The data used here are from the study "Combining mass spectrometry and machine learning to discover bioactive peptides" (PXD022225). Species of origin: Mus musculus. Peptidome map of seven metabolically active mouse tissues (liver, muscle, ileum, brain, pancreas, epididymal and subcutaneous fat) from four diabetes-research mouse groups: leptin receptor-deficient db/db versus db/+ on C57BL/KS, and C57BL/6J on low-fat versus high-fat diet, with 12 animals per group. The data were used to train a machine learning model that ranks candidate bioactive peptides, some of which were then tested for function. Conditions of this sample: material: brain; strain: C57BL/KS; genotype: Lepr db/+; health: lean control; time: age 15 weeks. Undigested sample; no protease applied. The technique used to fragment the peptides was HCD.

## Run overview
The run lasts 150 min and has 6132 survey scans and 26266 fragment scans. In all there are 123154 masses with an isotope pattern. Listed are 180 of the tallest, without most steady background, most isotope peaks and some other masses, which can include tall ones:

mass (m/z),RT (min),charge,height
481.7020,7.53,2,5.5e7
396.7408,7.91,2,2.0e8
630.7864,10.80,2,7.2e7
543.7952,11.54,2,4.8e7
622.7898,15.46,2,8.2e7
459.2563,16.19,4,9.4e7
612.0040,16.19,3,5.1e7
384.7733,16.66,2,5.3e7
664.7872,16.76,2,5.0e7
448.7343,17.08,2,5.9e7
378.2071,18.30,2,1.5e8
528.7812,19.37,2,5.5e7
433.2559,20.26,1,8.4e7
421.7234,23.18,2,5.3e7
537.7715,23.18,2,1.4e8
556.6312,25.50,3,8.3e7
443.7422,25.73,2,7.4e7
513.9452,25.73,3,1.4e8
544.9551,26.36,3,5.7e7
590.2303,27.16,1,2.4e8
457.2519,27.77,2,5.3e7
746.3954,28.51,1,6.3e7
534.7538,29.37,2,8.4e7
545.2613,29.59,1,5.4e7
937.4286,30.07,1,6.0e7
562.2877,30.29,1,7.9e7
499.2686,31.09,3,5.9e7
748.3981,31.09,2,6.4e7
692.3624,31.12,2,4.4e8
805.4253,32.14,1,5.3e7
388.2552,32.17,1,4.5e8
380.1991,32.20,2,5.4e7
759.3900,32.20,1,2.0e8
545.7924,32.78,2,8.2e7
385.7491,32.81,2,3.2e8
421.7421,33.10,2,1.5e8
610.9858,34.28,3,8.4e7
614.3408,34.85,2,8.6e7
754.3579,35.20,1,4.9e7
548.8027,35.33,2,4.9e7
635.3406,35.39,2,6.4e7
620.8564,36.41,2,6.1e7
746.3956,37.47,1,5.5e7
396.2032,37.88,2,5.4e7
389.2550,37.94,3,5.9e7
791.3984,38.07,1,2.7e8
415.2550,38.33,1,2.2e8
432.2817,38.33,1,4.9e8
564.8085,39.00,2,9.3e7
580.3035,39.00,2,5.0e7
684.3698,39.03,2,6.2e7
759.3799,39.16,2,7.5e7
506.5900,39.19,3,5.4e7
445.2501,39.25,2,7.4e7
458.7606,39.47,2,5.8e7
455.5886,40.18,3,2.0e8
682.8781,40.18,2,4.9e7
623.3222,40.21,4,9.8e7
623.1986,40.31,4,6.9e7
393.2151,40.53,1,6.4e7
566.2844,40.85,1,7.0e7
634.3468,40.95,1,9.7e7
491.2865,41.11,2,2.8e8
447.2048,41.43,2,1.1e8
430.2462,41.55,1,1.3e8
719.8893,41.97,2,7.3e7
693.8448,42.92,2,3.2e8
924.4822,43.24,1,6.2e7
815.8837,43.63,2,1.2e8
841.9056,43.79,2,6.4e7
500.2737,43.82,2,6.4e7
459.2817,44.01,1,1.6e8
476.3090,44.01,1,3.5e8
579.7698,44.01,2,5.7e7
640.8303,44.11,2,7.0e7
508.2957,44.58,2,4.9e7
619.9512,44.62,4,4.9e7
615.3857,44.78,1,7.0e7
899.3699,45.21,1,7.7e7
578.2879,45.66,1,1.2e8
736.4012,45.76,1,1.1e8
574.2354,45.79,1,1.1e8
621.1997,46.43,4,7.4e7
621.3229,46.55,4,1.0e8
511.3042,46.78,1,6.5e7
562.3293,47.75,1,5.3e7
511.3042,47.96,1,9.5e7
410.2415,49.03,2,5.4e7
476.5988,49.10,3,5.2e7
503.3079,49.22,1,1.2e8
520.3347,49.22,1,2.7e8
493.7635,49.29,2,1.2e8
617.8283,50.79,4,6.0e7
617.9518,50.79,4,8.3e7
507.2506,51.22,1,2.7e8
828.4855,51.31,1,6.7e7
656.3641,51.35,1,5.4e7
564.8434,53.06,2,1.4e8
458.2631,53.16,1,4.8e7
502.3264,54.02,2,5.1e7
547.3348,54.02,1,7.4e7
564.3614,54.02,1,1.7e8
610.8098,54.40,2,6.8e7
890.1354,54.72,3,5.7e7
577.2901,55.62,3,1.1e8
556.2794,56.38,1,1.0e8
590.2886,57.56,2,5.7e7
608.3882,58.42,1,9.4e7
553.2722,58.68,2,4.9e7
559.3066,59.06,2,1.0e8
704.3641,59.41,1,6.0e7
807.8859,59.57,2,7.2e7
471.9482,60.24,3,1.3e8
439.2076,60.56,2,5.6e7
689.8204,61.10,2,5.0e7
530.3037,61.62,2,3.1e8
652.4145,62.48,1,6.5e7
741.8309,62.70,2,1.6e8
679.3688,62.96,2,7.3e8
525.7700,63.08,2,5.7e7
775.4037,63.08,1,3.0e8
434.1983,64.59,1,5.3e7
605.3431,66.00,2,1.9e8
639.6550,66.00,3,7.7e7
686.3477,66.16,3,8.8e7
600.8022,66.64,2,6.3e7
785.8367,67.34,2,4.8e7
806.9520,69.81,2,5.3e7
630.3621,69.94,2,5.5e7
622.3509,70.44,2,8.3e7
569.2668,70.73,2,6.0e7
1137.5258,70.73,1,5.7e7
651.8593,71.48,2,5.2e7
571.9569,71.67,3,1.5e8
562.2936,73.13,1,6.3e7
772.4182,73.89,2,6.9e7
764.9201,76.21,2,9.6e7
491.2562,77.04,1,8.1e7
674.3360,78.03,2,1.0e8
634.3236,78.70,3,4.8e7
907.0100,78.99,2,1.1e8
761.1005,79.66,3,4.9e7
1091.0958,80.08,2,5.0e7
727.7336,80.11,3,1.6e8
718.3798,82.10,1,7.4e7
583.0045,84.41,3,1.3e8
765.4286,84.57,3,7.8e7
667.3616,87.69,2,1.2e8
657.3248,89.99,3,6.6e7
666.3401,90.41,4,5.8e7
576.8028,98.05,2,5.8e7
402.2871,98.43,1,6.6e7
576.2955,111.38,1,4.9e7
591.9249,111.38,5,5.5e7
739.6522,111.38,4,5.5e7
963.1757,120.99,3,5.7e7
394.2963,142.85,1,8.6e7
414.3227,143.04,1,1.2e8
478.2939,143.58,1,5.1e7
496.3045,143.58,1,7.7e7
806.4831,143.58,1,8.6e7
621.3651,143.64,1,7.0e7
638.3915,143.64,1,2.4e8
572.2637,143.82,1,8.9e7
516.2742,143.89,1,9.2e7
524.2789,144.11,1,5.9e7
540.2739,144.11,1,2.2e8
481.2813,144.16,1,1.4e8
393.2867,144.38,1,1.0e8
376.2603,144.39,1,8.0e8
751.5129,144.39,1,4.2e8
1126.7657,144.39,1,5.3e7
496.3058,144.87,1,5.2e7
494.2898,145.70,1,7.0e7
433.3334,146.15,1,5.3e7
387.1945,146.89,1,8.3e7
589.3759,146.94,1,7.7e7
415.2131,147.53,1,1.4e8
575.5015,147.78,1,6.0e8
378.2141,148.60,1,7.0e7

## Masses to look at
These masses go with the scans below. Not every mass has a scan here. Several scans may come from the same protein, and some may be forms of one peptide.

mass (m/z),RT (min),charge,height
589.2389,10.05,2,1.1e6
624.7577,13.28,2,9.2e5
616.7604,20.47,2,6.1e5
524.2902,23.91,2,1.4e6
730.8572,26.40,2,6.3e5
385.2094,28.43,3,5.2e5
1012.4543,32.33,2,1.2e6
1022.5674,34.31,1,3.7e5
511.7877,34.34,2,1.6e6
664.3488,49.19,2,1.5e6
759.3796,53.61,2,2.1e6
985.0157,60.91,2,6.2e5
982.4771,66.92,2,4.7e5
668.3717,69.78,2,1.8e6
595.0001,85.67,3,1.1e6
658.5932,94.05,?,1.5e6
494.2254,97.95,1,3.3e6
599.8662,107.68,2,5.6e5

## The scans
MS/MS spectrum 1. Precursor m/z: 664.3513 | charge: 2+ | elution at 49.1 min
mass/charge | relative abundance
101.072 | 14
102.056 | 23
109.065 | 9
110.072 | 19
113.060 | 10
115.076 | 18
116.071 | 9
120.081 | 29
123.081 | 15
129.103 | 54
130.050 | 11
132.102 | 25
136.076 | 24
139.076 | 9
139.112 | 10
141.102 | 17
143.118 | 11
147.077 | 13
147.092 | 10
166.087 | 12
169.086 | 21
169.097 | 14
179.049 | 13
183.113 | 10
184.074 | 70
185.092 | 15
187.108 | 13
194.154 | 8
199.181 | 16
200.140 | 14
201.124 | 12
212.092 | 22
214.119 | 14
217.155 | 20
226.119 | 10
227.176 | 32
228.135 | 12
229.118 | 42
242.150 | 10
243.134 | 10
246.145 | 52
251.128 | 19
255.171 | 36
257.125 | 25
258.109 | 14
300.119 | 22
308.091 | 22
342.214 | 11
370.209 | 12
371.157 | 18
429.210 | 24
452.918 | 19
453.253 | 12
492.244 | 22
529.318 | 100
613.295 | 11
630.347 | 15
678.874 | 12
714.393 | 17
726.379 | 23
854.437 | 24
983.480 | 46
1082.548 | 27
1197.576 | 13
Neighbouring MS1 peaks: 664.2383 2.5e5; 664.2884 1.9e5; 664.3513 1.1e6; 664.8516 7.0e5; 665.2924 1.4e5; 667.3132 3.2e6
Peptide matches:
- KANDPSLQEVNL | 99%
From: Tropomodulin-2 (Tmod2, Q9JKK7)
Identified fragments: 132.102 y1+; 246.145 y2+; 200.140 b2+; 429.210 b4+; 613.295 b6+; 726.379 b7+; 854.437 b8+; 983.480 b9+; 492.244 b9++; 1082.548 b10+; 228.135 y2-H2O+; 229.118 y2-NH3+; 183.113 b2-NH3+; 300.119 int DPS; 101.072 imm. Q; 102.056 imm. E

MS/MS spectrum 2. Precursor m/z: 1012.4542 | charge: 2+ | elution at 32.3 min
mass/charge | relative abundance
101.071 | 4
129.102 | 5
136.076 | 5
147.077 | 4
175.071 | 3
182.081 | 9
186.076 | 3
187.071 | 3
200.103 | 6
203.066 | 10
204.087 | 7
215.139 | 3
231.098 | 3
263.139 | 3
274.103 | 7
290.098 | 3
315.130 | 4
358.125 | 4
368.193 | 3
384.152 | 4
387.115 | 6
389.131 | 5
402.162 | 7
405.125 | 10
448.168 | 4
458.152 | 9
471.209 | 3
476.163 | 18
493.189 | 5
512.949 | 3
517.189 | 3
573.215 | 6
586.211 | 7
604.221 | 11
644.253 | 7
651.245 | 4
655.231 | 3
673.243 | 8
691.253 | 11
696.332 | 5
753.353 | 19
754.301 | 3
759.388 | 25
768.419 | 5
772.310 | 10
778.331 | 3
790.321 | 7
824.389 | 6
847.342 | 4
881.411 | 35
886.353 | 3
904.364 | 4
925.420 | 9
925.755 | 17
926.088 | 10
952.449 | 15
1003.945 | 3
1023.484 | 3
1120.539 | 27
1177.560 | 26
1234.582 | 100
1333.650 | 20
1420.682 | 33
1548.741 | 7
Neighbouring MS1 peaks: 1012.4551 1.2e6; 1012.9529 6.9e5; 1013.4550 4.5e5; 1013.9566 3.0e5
Peptide matches:
- SDSDAQSVGGPAAGAGGRYTEA | 99%
From: Serine/threonine-protein kinase LMTK1 (Aatk, Q80YE4)
Identified fragments: 696.332 y6+; 753.353 y7+; 824.389 y8+; 881.411 y9+; 952.449 y10+; 1023.484 y11+; 1120.539 y12+; 1177.560 y13+; 1234.582 y14+; 1333.650 y15+; 1420.682 y16+; 1548.741 y17+; 203.066 b2+; 290.098 b3+; 405.125 b4+; 476.163 b5+; 604.221 b6+; 691.253 b7+; 790.321 b8+; 847.342 b9+; 904.364 b10+; 387.115 b4-H2O+; 458.152 b5-H2O+; 586.211 b6-H2O+; 673.243 b7-H2O+; 772.310 b8-H2O+; 886.353 b10-H2O+; 175.071 a2+; 448.168 a5+; 1003.945 prec-NH3++; 187.071 int DA; 200.103 int AQ; 231.098 int TE; 274.103 int SDA; 315.130 int DAQ; 368.193 int PAAGA; 389.131 int DSDA; 402.162 int SDAQ; 101.071 imm. Q; 136.076 imm. Y

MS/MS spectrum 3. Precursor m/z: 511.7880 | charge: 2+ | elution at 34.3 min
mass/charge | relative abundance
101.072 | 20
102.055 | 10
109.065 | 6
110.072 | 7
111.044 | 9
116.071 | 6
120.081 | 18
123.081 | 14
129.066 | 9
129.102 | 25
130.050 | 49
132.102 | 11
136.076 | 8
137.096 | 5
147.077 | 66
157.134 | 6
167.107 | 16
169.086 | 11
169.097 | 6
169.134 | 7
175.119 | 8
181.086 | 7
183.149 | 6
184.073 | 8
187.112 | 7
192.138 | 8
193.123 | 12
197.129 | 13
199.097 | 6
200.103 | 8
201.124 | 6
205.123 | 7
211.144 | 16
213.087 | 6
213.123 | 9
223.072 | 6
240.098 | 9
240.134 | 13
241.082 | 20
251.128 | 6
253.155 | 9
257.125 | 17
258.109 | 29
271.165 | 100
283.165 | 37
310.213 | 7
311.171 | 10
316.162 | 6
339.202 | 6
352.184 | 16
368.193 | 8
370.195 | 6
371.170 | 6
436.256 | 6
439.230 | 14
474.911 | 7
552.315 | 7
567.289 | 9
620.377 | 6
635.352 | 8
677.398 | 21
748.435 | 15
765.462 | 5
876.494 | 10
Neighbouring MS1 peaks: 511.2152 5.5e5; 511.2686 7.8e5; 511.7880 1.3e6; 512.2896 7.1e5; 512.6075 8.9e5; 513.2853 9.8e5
Peptide matches:
- IPVPAAAGAQQ | 99%
From: Casein kinase II subunit alpha (Csnk2a1, Q60737)
Identified fragments: 147.077 y1+; 211.144 b2+; 310.213 b3+; 620.377 b7+; 677.398 b8+; 748.435 b9+; 876.494 b10+; 129.066 y1-H2O+; 130.050 y1-NH3+; 257.125 y2-H2O+; 258.109 y2-NH3+; 183.149 a2+; 200.103 int AAG; 240.134 int PAA; 311.171 int PAAA; 339.202 int VPAA; 368.193 int PAAAG; 436.256 int PVPAA; 439.230 int PAAAGA; 101.072 imm. Q

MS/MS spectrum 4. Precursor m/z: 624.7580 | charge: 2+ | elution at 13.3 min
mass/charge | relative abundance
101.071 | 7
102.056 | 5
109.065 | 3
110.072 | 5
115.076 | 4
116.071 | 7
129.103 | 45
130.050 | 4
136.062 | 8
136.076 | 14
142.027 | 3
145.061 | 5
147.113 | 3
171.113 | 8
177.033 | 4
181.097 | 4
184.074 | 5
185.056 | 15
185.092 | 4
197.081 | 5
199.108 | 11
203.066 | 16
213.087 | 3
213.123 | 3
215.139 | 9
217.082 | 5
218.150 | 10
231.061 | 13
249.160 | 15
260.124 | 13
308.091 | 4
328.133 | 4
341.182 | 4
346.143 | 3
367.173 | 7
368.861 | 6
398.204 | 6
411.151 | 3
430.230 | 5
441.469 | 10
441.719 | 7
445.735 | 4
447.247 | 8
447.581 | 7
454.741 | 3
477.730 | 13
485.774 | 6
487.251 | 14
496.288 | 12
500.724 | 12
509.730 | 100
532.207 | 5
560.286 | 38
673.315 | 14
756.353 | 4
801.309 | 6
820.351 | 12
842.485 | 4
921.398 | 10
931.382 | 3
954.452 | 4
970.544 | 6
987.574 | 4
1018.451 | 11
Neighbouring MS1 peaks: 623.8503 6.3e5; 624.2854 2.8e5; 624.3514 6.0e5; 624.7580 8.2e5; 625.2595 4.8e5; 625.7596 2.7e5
Peptide matches:
- DDPTM(ox)GEGPDKA | 99%
From: Syntaxin-binding protein 1 (Stxbp1, O08599)
Identified fragments: 218.150 y2+; 430.230 y4+; 487.251 y5+; 673.315 y7+; 820.351 y8+; 921.398 y9+; 1018.451 y10+; 509.730 y10++; 231.061 b2+; 756.353 y8-CH4SO+; 954.452 y10-CH4SO+; 477.730 y10-CH4SO++; 500.724 y10-H2O++; 411.151 b4-H2O+; 203.066 a2+; 328.133 int PTM(ox)-H2O; 341.182 int PDK; 346.143 int PTM(ox); 398.204 int GPDK; 532.207 int PTM(ox)GE; 102.056 imm. E

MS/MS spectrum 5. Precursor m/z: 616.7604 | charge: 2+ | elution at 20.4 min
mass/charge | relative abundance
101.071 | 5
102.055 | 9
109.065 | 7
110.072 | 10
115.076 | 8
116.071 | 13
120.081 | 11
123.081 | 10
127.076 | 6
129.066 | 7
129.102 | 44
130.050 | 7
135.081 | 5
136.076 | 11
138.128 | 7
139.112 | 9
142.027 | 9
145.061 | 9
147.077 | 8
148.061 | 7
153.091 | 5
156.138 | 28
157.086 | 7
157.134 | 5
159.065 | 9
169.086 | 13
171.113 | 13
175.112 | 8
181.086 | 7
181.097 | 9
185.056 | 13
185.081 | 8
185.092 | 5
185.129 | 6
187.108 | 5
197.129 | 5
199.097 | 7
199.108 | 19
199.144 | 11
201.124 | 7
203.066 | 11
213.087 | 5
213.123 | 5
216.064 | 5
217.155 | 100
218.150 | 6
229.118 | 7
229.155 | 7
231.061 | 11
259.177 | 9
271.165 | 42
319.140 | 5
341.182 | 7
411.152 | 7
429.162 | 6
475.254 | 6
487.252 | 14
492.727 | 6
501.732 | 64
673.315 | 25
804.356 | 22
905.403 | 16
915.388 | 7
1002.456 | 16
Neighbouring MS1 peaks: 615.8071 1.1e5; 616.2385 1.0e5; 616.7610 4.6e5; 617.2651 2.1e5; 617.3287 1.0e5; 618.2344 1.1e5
Relative to scan 4, this peptide measures about 16.00 Da lighter. Shared peaks include scan 4's b2+, y2+, y5+ and y7+. Moved by the same mass, divided by the ion's charge: that scan's y8+ to 804.356, y9+ to 905.403, y10+ to 1002.456, y10++ to 501.732.
Peptide matches:
- DDPTMGEGPDKA | 99%
From: Syntaxin-binding protein 1 (Stxbp1, O08599)
Identified fragments: 218.150 y2+; 487.252 y5+; 673.315 y7+; 804.356 y8+; 905.403 y9+; 1002.456 y10+; 501.732 y10++; 231.061 b2+; 429.162 b4+; 201.124 y2-NH3+; 492.727 y10-H2O++; 411.152 b4-H2O+; 203.066 a2+; 341.182 int PDK; 102.055 imm. E

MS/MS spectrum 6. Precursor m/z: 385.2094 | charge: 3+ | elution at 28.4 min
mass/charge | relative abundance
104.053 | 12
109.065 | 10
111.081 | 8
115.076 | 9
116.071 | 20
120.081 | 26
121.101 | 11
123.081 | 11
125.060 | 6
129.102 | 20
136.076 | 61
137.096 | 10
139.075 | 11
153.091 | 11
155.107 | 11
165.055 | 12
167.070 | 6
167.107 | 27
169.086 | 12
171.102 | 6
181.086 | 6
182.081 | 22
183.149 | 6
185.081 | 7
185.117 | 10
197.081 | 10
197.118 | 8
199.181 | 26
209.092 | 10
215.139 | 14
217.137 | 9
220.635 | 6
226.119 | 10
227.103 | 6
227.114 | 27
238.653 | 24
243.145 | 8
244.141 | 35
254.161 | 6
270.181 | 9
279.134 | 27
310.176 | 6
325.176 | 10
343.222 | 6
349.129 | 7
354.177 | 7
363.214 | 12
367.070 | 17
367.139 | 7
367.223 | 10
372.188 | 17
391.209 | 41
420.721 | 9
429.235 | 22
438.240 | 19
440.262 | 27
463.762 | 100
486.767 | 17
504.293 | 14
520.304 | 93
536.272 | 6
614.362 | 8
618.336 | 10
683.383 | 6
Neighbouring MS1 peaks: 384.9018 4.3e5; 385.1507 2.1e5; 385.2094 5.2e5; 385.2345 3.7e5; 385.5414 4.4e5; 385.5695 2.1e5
Peptide matches:
- SRFLNKEPY | 90%
From: Lysosomal protective protein (Ctsa, P16675)
Identified fragments: 182.081 y1+; 279.134 y2+; 536.272 y4+; 244.141 b2+; 391.209 b3+; 504.293 b4+; 618.336 b5+; 438.240 b7++; 486.767 b8++; 227.114 b2-NH3+; 429.235 b7-H2O++; 363.214 a3+; 354.177 int NKE-H2O; 372.188 int NKE; 120.081 imm. F; 136.076 imm. Y

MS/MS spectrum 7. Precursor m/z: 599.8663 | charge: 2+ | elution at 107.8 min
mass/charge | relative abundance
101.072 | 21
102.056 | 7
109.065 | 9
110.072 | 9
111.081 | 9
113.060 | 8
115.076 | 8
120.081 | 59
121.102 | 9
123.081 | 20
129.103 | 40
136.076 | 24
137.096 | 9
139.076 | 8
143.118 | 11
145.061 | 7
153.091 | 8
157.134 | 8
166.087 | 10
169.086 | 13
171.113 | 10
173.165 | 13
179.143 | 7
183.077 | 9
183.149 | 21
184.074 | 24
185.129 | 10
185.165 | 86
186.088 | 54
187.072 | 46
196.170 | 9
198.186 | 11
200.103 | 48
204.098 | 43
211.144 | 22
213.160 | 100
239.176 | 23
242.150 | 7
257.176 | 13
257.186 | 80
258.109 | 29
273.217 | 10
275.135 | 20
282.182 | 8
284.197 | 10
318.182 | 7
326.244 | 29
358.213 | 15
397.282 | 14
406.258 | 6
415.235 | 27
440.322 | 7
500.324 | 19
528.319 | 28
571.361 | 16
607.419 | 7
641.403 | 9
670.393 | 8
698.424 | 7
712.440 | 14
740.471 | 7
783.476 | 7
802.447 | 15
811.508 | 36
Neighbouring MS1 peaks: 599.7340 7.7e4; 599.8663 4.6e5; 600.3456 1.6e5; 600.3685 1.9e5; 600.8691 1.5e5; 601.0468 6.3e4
Peptide matches:
- LVIAPLFGIAQG | 99%
From: Mitochondrial glutamate carrier 2 (Slc25a18, Q9DB41)
Identified fragments: 204.098 y2+; 275.135 y3+; 802.447 y8+; 213.160 b2+; 326.244 b3+; 397.282 b4+; 607.419 b6+; 811.508 b8+; 186.088 y2-H2O+; 187.072 y2-NH3+; 258.109 y3-NH3+; 185.165 a2+; 242.150 int GIA; 282.182 int IAP; 284.197 int VIA; 318.182 int LFG; 358.213 int PLF; 415.235 int PLFG; 528.319 int PLFGI; 101.072 imm. Q; 120.081 imm. F

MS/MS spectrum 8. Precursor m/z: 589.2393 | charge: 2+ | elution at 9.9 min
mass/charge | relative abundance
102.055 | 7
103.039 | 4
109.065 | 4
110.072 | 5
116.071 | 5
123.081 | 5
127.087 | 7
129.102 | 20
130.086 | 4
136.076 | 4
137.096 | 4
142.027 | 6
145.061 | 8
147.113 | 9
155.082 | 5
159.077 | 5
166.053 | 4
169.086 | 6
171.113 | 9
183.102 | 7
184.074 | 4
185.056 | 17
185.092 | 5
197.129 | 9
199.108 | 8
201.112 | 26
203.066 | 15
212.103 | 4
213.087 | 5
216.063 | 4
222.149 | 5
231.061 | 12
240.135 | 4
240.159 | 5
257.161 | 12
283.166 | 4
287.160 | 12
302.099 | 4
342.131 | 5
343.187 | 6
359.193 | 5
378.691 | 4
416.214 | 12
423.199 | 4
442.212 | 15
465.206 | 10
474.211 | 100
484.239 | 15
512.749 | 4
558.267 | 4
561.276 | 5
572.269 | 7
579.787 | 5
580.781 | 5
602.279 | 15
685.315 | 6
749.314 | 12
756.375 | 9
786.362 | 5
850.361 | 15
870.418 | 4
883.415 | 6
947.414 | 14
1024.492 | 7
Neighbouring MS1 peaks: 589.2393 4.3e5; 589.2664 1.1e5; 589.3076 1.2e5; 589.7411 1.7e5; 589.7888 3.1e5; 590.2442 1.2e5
Compared with scan 4, the neutral mass is about 71.04 Da lighter. The peaks in common include scan 4's b2+. Shifted by that mass: scan 4's y2+ to 147.113 (y1+ here), y4+ to 359.193 (y3+ here), y5+ to 416.214 (y4+ here), y7+ to 602.279 (y6+ here), y8+ to 749.314 (y7+ here).
Peptide matches:
- DDPTM(ox)GEGPDK | 99%
From: Syntaxin-binding protein 1 (Stxbp1, O08599)
Identified fragments: 147.113 y1+; 359.193 y3+; 416.214 y4+; 602.279 y6+; 749.314 y7+; 850.361 y8+; 947.414 y9+; 474.211 y9++; 231.061 b2+; 129.102 y1-H2O+; 130.086 y1-NH3+; 685.315 y7-CH4SO+; 786.362 y8-CH4SO+; 883.415 y9-CH4SO+; 442.212 y9-CH4SO++; 465.206 y9-H2O++; 203.066 a2+; 102.055 imm. E

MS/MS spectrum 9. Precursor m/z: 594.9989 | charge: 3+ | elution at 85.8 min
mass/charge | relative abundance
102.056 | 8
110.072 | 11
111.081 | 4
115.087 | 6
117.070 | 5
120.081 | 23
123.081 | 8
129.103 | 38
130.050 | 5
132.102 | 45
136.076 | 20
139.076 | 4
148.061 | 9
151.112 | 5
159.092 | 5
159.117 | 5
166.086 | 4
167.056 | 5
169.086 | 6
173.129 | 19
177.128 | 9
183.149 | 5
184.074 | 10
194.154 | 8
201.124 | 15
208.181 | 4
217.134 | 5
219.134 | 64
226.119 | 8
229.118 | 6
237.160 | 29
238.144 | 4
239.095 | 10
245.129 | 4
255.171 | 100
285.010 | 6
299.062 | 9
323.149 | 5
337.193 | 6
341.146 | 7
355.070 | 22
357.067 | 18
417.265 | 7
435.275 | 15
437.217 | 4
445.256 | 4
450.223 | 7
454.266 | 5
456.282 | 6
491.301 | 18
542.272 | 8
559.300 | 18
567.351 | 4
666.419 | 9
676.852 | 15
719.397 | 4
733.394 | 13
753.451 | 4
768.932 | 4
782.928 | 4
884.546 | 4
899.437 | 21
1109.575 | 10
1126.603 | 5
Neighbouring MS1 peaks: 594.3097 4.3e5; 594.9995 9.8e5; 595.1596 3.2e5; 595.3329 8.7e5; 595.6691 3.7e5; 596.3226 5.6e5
Peptide matches:
- PPHLNPQDPLKDLVSL | 99%
From: Nuclear factor 1 C-type (Nfic, P70255)
Identified fragments: 132.102 y1+; 219.134 y2+; 884.546 y8+; 445.256 b4+; 559.300 b5+; 899.437 b8+; 450.223 b8++; 1109.575 b10+; 676.852 b12++; 733.394 b13++; 782.928 b14++; 201.124 y2-H2O+; 542.272 b5-NH3+; 341.146 int PQD; 454.266 int DPLK; 456.282 int KDLV; 567.351 int PLKDL; 666.419 int PLKDLV; 110.072 imm. H

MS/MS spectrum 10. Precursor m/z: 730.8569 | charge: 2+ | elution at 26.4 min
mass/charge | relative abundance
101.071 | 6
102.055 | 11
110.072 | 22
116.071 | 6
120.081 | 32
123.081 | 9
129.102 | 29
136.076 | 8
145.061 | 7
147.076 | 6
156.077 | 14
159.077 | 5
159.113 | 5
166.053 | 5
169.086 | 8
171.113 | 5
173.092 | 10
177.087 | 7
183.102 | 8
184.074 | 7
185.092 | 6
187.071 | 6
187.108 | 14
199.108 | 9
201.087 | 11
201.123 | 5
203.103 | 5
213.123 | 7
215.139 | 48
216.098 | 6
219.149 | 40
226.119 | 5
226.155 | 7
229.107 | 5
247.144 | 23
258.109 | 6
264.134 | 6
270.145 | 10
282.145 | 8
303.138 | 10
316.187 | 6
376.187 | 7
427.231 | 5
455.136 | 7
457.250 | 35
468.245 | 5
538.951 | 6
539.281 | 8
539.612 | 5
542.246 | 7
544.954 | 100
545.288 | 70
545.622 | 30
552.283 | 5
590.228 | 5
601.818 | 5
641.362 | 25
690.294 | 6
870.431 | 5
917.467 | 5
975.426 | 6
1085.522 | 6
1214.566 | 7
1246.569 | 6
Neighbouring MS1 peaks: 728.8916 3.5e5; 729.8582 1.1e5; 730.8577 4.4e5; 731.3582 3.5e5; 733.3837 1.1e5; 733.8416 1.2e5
Peptide matches:
- FVESQNDPKNSPV | 90%
From: Lysosomal protective protein (Ctsa, P16675)
Identified fragments: 215.139 y2+; 641.362 y6+; 870.431 y8+; 1085.522 y10+; 1214.566 y11+; 247.144 b2+; 376.187 b3+; 1246.569 b11+; 219.149 a2+; 427.231 int PKNS; 101.071 imm. Q; 102.055 imm. E; 120.081 imm. F

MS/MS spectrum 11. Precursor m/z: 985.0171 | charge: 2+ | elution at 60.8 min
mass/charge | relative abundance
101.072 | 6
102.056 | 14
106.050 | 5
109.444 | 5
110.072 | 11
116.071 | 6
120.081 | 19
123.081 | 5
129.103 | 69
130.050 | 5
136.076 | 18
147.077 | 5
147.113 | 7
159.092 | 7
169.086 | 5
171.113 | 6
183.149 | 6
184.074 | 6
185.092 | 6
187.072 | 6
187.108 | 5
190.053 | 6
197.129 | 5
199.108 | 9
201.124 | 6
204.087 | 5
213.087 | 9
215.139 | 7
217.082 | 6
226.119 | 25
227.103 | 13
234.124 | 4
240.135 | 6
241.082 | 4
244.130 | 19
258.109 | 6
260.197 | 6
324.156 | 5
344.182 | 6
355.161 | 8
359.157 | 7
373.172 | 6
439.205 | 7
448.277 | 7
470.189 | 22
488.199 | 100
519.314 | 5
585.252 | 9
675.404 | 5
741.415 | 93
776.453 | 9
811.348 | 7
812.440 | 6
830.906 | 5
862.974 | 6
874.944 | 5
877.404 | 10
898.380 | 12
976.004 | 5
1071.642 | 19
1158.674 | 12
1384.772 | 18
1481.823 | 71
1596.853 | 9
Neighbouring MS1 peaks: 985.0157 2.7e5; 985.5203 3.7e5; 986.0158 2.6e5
Peptide matches:
- (ac)-SDKDPPESPVVTGVASTLK | 99%
From: Protein FAM114A2 (Fam114a2, Q8VE88)
Identified fragments: 147.113 y1+; 260.197 y2+; 448.277 y4+; 519.314 y5+; 675.404 y7+; 776.453 y8+; 1071.642 y11+; 1158.674 y12+; 1384.772 y14+; 1481.823 y15+; 741.415 y15++; 1596.853 y16+; 862.974 y17++; 130.050 b1+; 373.172 b3+; 488.199 b4+; 585.252 b5+; 811.348 b7+; 898.380 b8+; 129.103 y1-H2O+; 355.161 b3-H2O+; 470.189 b4-H2O+; 102.056 a1+; 217.082 a2+; 976.004 prec-H2O++; 171.113 int VA; 185.092 int SP; 197.129 int PV; 199.108 int PE-CO; 201.124 int VT; 213.087 int DP; 215.139 int TL; 227.103 int PE; 244.130 int DK; 324.156 int PPE; 359.157 int DKD

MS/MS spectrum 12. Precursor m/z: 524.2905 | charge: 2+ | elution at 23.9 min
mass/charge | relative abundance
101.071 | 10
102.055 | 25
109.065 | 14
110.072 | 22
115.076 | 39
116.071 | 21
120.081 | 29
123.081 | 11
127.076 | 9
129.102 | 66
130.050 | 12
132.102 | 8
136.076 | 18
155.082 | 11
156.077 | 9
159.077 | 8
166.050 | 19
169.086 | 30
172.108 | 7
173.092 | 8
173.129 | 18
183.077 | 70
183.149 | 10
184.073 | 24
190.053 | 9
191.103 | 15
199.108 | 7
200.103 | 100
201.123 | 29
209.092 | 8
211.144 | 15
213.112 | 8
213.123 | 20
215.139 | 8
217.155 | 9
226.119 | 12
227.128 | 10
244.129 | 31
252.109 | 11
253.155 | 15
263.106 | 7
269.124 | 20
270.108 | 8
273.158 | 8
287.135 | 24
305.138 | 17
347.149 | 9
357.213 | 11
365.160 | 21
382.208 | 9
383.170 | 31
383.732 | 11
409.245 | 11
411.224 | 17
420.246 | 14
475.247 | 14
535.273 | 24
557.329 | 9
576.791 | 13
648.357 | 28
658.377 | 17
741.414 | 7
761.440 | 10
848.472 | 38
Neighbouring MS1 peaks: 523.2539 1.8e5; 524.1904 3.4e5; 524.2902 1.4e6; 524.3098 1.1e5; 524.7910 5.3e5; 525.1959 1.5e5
Peptide matches:
- AQSLIDKTTA | 99%
From: U1 small nuclear ribonucleoprotein C (Snrpc, Q62241)
Identified fragments: 191.103 y2+; 420.246 y4+; 535.273 y5+; 648.357 y6+; 761.440 y7+; 848.472 y8+; 200.103 b2+; 287.135 b3+; 173.092 y2-H2O+; 183.077 b2-NH3+; 269.124 b3-H2O+; 270.108 b3-NH3+; 382.208 b4-H2O+; 172.108 a2+; 357.213 int IDK; 101.071 imm. Q

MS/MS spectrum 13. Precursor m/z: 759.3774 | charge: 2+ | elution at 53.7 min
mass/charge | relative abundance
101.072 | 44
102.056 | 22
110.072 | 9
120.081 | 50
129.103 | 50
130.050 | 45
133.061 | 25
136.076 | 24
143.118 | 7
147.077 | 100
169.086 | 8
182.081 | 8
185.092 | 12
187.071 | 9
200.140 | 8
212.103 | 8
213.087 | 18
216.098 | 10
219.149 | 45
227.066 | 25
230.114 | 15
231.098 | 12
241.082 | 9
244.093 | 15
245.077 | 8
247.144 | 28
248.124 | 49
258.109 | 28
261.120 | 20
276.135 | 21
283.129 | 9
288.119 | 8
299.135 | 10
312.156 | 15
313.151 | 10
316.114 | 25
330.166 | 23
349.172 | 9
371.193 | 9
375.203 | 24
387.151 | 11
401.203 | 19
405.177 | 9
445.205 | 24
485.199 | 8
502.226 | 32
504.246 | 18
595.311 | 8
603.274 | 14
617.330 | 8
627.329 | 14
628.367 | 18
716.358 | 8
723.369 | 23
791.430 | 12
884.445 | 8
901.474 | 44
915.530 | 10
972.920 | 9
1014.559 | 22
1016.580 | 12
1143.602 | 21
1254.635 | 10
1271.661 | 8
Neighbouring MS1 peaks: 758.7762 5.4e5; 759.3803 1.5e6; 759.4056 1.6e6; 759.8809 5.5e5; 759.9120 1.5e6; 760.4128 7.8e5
Peptide matches:
- (ac)-TSVAKVYYSQTTQ | 99%
From: ATP-sensitive inward rectifier potassium channel 10 (Kcnj10, Q9JM63)
Identified fragments: 147.077 y1+; 248.124 y2+; 349.172 y3+; 231.098 b2+; 330.166 b3+; 401.203 b4+; 628.367 b6+; 791.430 b7+; 130.050 y1-NH3+; 230.114 y2-H2O+; 213.087 b2-H2O+; 312.156 b3-H2O+; 101.072 imm. Q; 136.076 imm. Y
Likely also present: VFQELGKLTGPSNQ (2+), giving 247.144 b2+; 261.120 y2+; 375.203 b3+; 445.205 y4+; 502.226 y5+; 504.246 b4+; 603.274 y6+; 617.330 b5+; 716.358 y7+; 901.474 y9+; 915.530 b8+; 1014.559 y10+; 1016.580 b9+; 1143.602 y11+; 1271.661 y12+

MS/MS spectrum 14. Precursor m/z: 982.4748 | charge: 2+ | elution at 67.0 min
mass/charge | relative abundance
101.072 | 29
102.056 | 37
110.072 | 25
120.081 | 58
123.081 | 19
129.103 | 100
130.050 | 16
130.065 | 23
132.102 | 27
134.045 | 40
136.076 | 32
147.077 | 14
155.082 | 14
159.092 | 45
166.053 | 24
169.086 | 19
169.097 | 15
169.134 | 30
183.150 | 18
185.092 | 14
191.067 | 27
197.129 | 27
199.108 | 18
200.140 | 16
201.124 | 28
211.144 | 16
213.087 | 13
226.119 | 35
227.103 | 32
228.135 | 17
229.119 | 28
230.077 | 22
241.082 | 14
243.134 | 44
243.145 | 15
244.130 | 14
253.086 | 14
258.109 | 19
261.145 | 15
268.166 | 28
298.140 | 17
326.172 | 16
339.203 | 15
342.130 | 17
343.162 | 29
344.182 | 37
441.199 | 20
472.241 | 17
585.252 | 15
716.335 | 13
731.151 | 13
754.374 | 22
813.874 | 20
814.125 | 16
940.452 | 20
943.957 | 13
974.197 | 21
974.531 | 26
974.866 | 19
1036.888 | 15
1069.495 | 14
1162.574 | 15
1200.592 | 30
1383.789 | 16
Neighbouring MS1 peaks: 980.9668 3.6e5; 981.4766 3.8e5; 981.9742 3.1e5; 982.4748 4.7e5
Peptide matches: unknown

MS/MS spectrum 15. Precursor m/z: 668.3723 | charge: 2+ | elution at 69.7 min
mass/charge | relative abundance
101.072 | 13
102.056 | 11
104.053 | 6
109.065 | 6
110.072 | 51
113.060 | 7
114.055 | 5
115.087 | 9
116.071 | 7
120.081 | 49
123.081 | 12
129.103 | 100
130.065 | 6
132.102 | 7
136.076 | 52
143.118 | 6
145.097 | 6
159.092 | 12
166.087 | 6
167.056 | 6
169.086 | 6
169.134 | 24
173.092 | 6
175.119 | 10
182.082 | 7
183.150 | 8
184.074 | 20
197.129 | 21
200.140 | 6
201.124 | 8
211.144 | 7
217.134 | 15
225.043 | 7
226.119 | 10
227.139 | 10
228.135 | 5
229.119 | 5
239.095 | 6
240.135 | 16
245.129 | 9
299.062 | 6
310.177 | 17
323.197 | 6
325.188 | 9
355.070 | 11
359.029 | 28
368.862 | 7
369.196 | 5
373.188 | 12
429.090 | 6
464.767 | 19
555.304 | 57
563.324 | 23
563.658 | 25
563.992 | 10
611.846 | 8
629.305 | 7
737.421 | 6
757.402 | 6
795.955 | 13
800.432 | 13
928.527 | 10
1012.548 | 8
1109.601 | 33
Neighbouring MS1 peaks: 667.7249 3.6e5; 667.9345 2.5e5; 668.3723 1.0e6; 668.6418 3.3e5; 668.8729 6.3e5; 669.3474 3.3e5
Peptide matches:
- (ac)-ALPFQKGLEKY | 99%
From: Tropomodulin-2 (Tmod2, Q9JKK7)
Identified fragments: 182.082 y1+; 310.177 y2+; 737.421 y6+; 1012.548 y8+; 1109.601 y9+; 555.304 y9++; 611.846 y10++; 114.055 b1+; 227.139 b2+; 373.188 int PFQ; 101.072 imm. Q; 102.056 imm. E; 120.081 imm. F; 136.076 imm. Y

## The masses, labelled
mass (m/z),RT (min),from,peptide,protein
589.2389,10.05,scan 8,DDPTM(ox)GEGPDK,Stxbp1
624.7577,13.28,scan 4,DDPTM(ox)GEGPDKA,Stxbp1
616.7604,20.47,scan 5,DDPTMGEGPDKA,Stxbp1
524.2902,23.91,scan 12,AQSLIDKTTA,Snrpc
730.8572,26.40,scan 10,FVESQNDPKNSPV,Ctsa
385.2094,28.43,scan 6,SRFLNKEPY,Ctsa
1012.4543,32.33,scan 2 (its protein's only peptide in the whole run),SDSDAQSVGGPAAGAGGRYTEA,Aatk (rests on one peptide)
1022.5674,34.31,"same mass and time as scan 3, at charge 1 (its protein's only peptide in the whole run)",IPVPAAAGAQQ,Csnk2a1 (rests on one peptide)
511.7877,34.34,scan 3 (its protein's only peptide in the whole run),IPVPAAAGAQQ,Csnk2a1 (rests on one peptide)
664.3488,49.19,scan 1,KANDPSLQEVNL,Tmod2
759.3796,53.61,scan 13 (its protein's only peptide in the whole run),(ac)-TSVAKVYYSQTTQ,Kcnj10 (rests on one peptide)
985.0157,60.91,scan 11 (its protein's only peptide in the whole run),(ac)-SDKDPPESPVVTGVASTLK,Fam114a2 (rests on one peptide)
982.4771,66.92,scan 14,unlabelled,-
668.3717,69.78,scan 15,(ac)-ALPFQKGLEKY,Tmod2
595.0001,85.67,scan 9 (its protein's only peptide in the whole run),PPHLNPQDPLKDLVSL,Nfic (rests on one peptide)
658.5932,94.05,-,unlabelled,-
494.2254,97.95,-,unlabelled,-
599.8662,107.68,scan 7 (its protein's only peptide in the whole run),LVIAPLFGIAQG,Slc25a18 (rests on one peptide)

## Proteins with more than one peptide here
- Scans 1 and 15: 2 peptides of Tropomodulin-2 (Tmod2, Q9JKK7). These scans cover residues 2-12 and 193-204 of its 351 residues.
- Scans 4, 5 and 8: 2 peptides of Syntaxin-binding protein 1 (Stxbp1, O08599). These scans cover residues 215-226 of its 594 residues.
- Scans 6 and 10: 2 peptides of Lysosomal protective protein (Ctsa, P16675). These scans cover residues 61-73 and 466-474 of its 474 residues.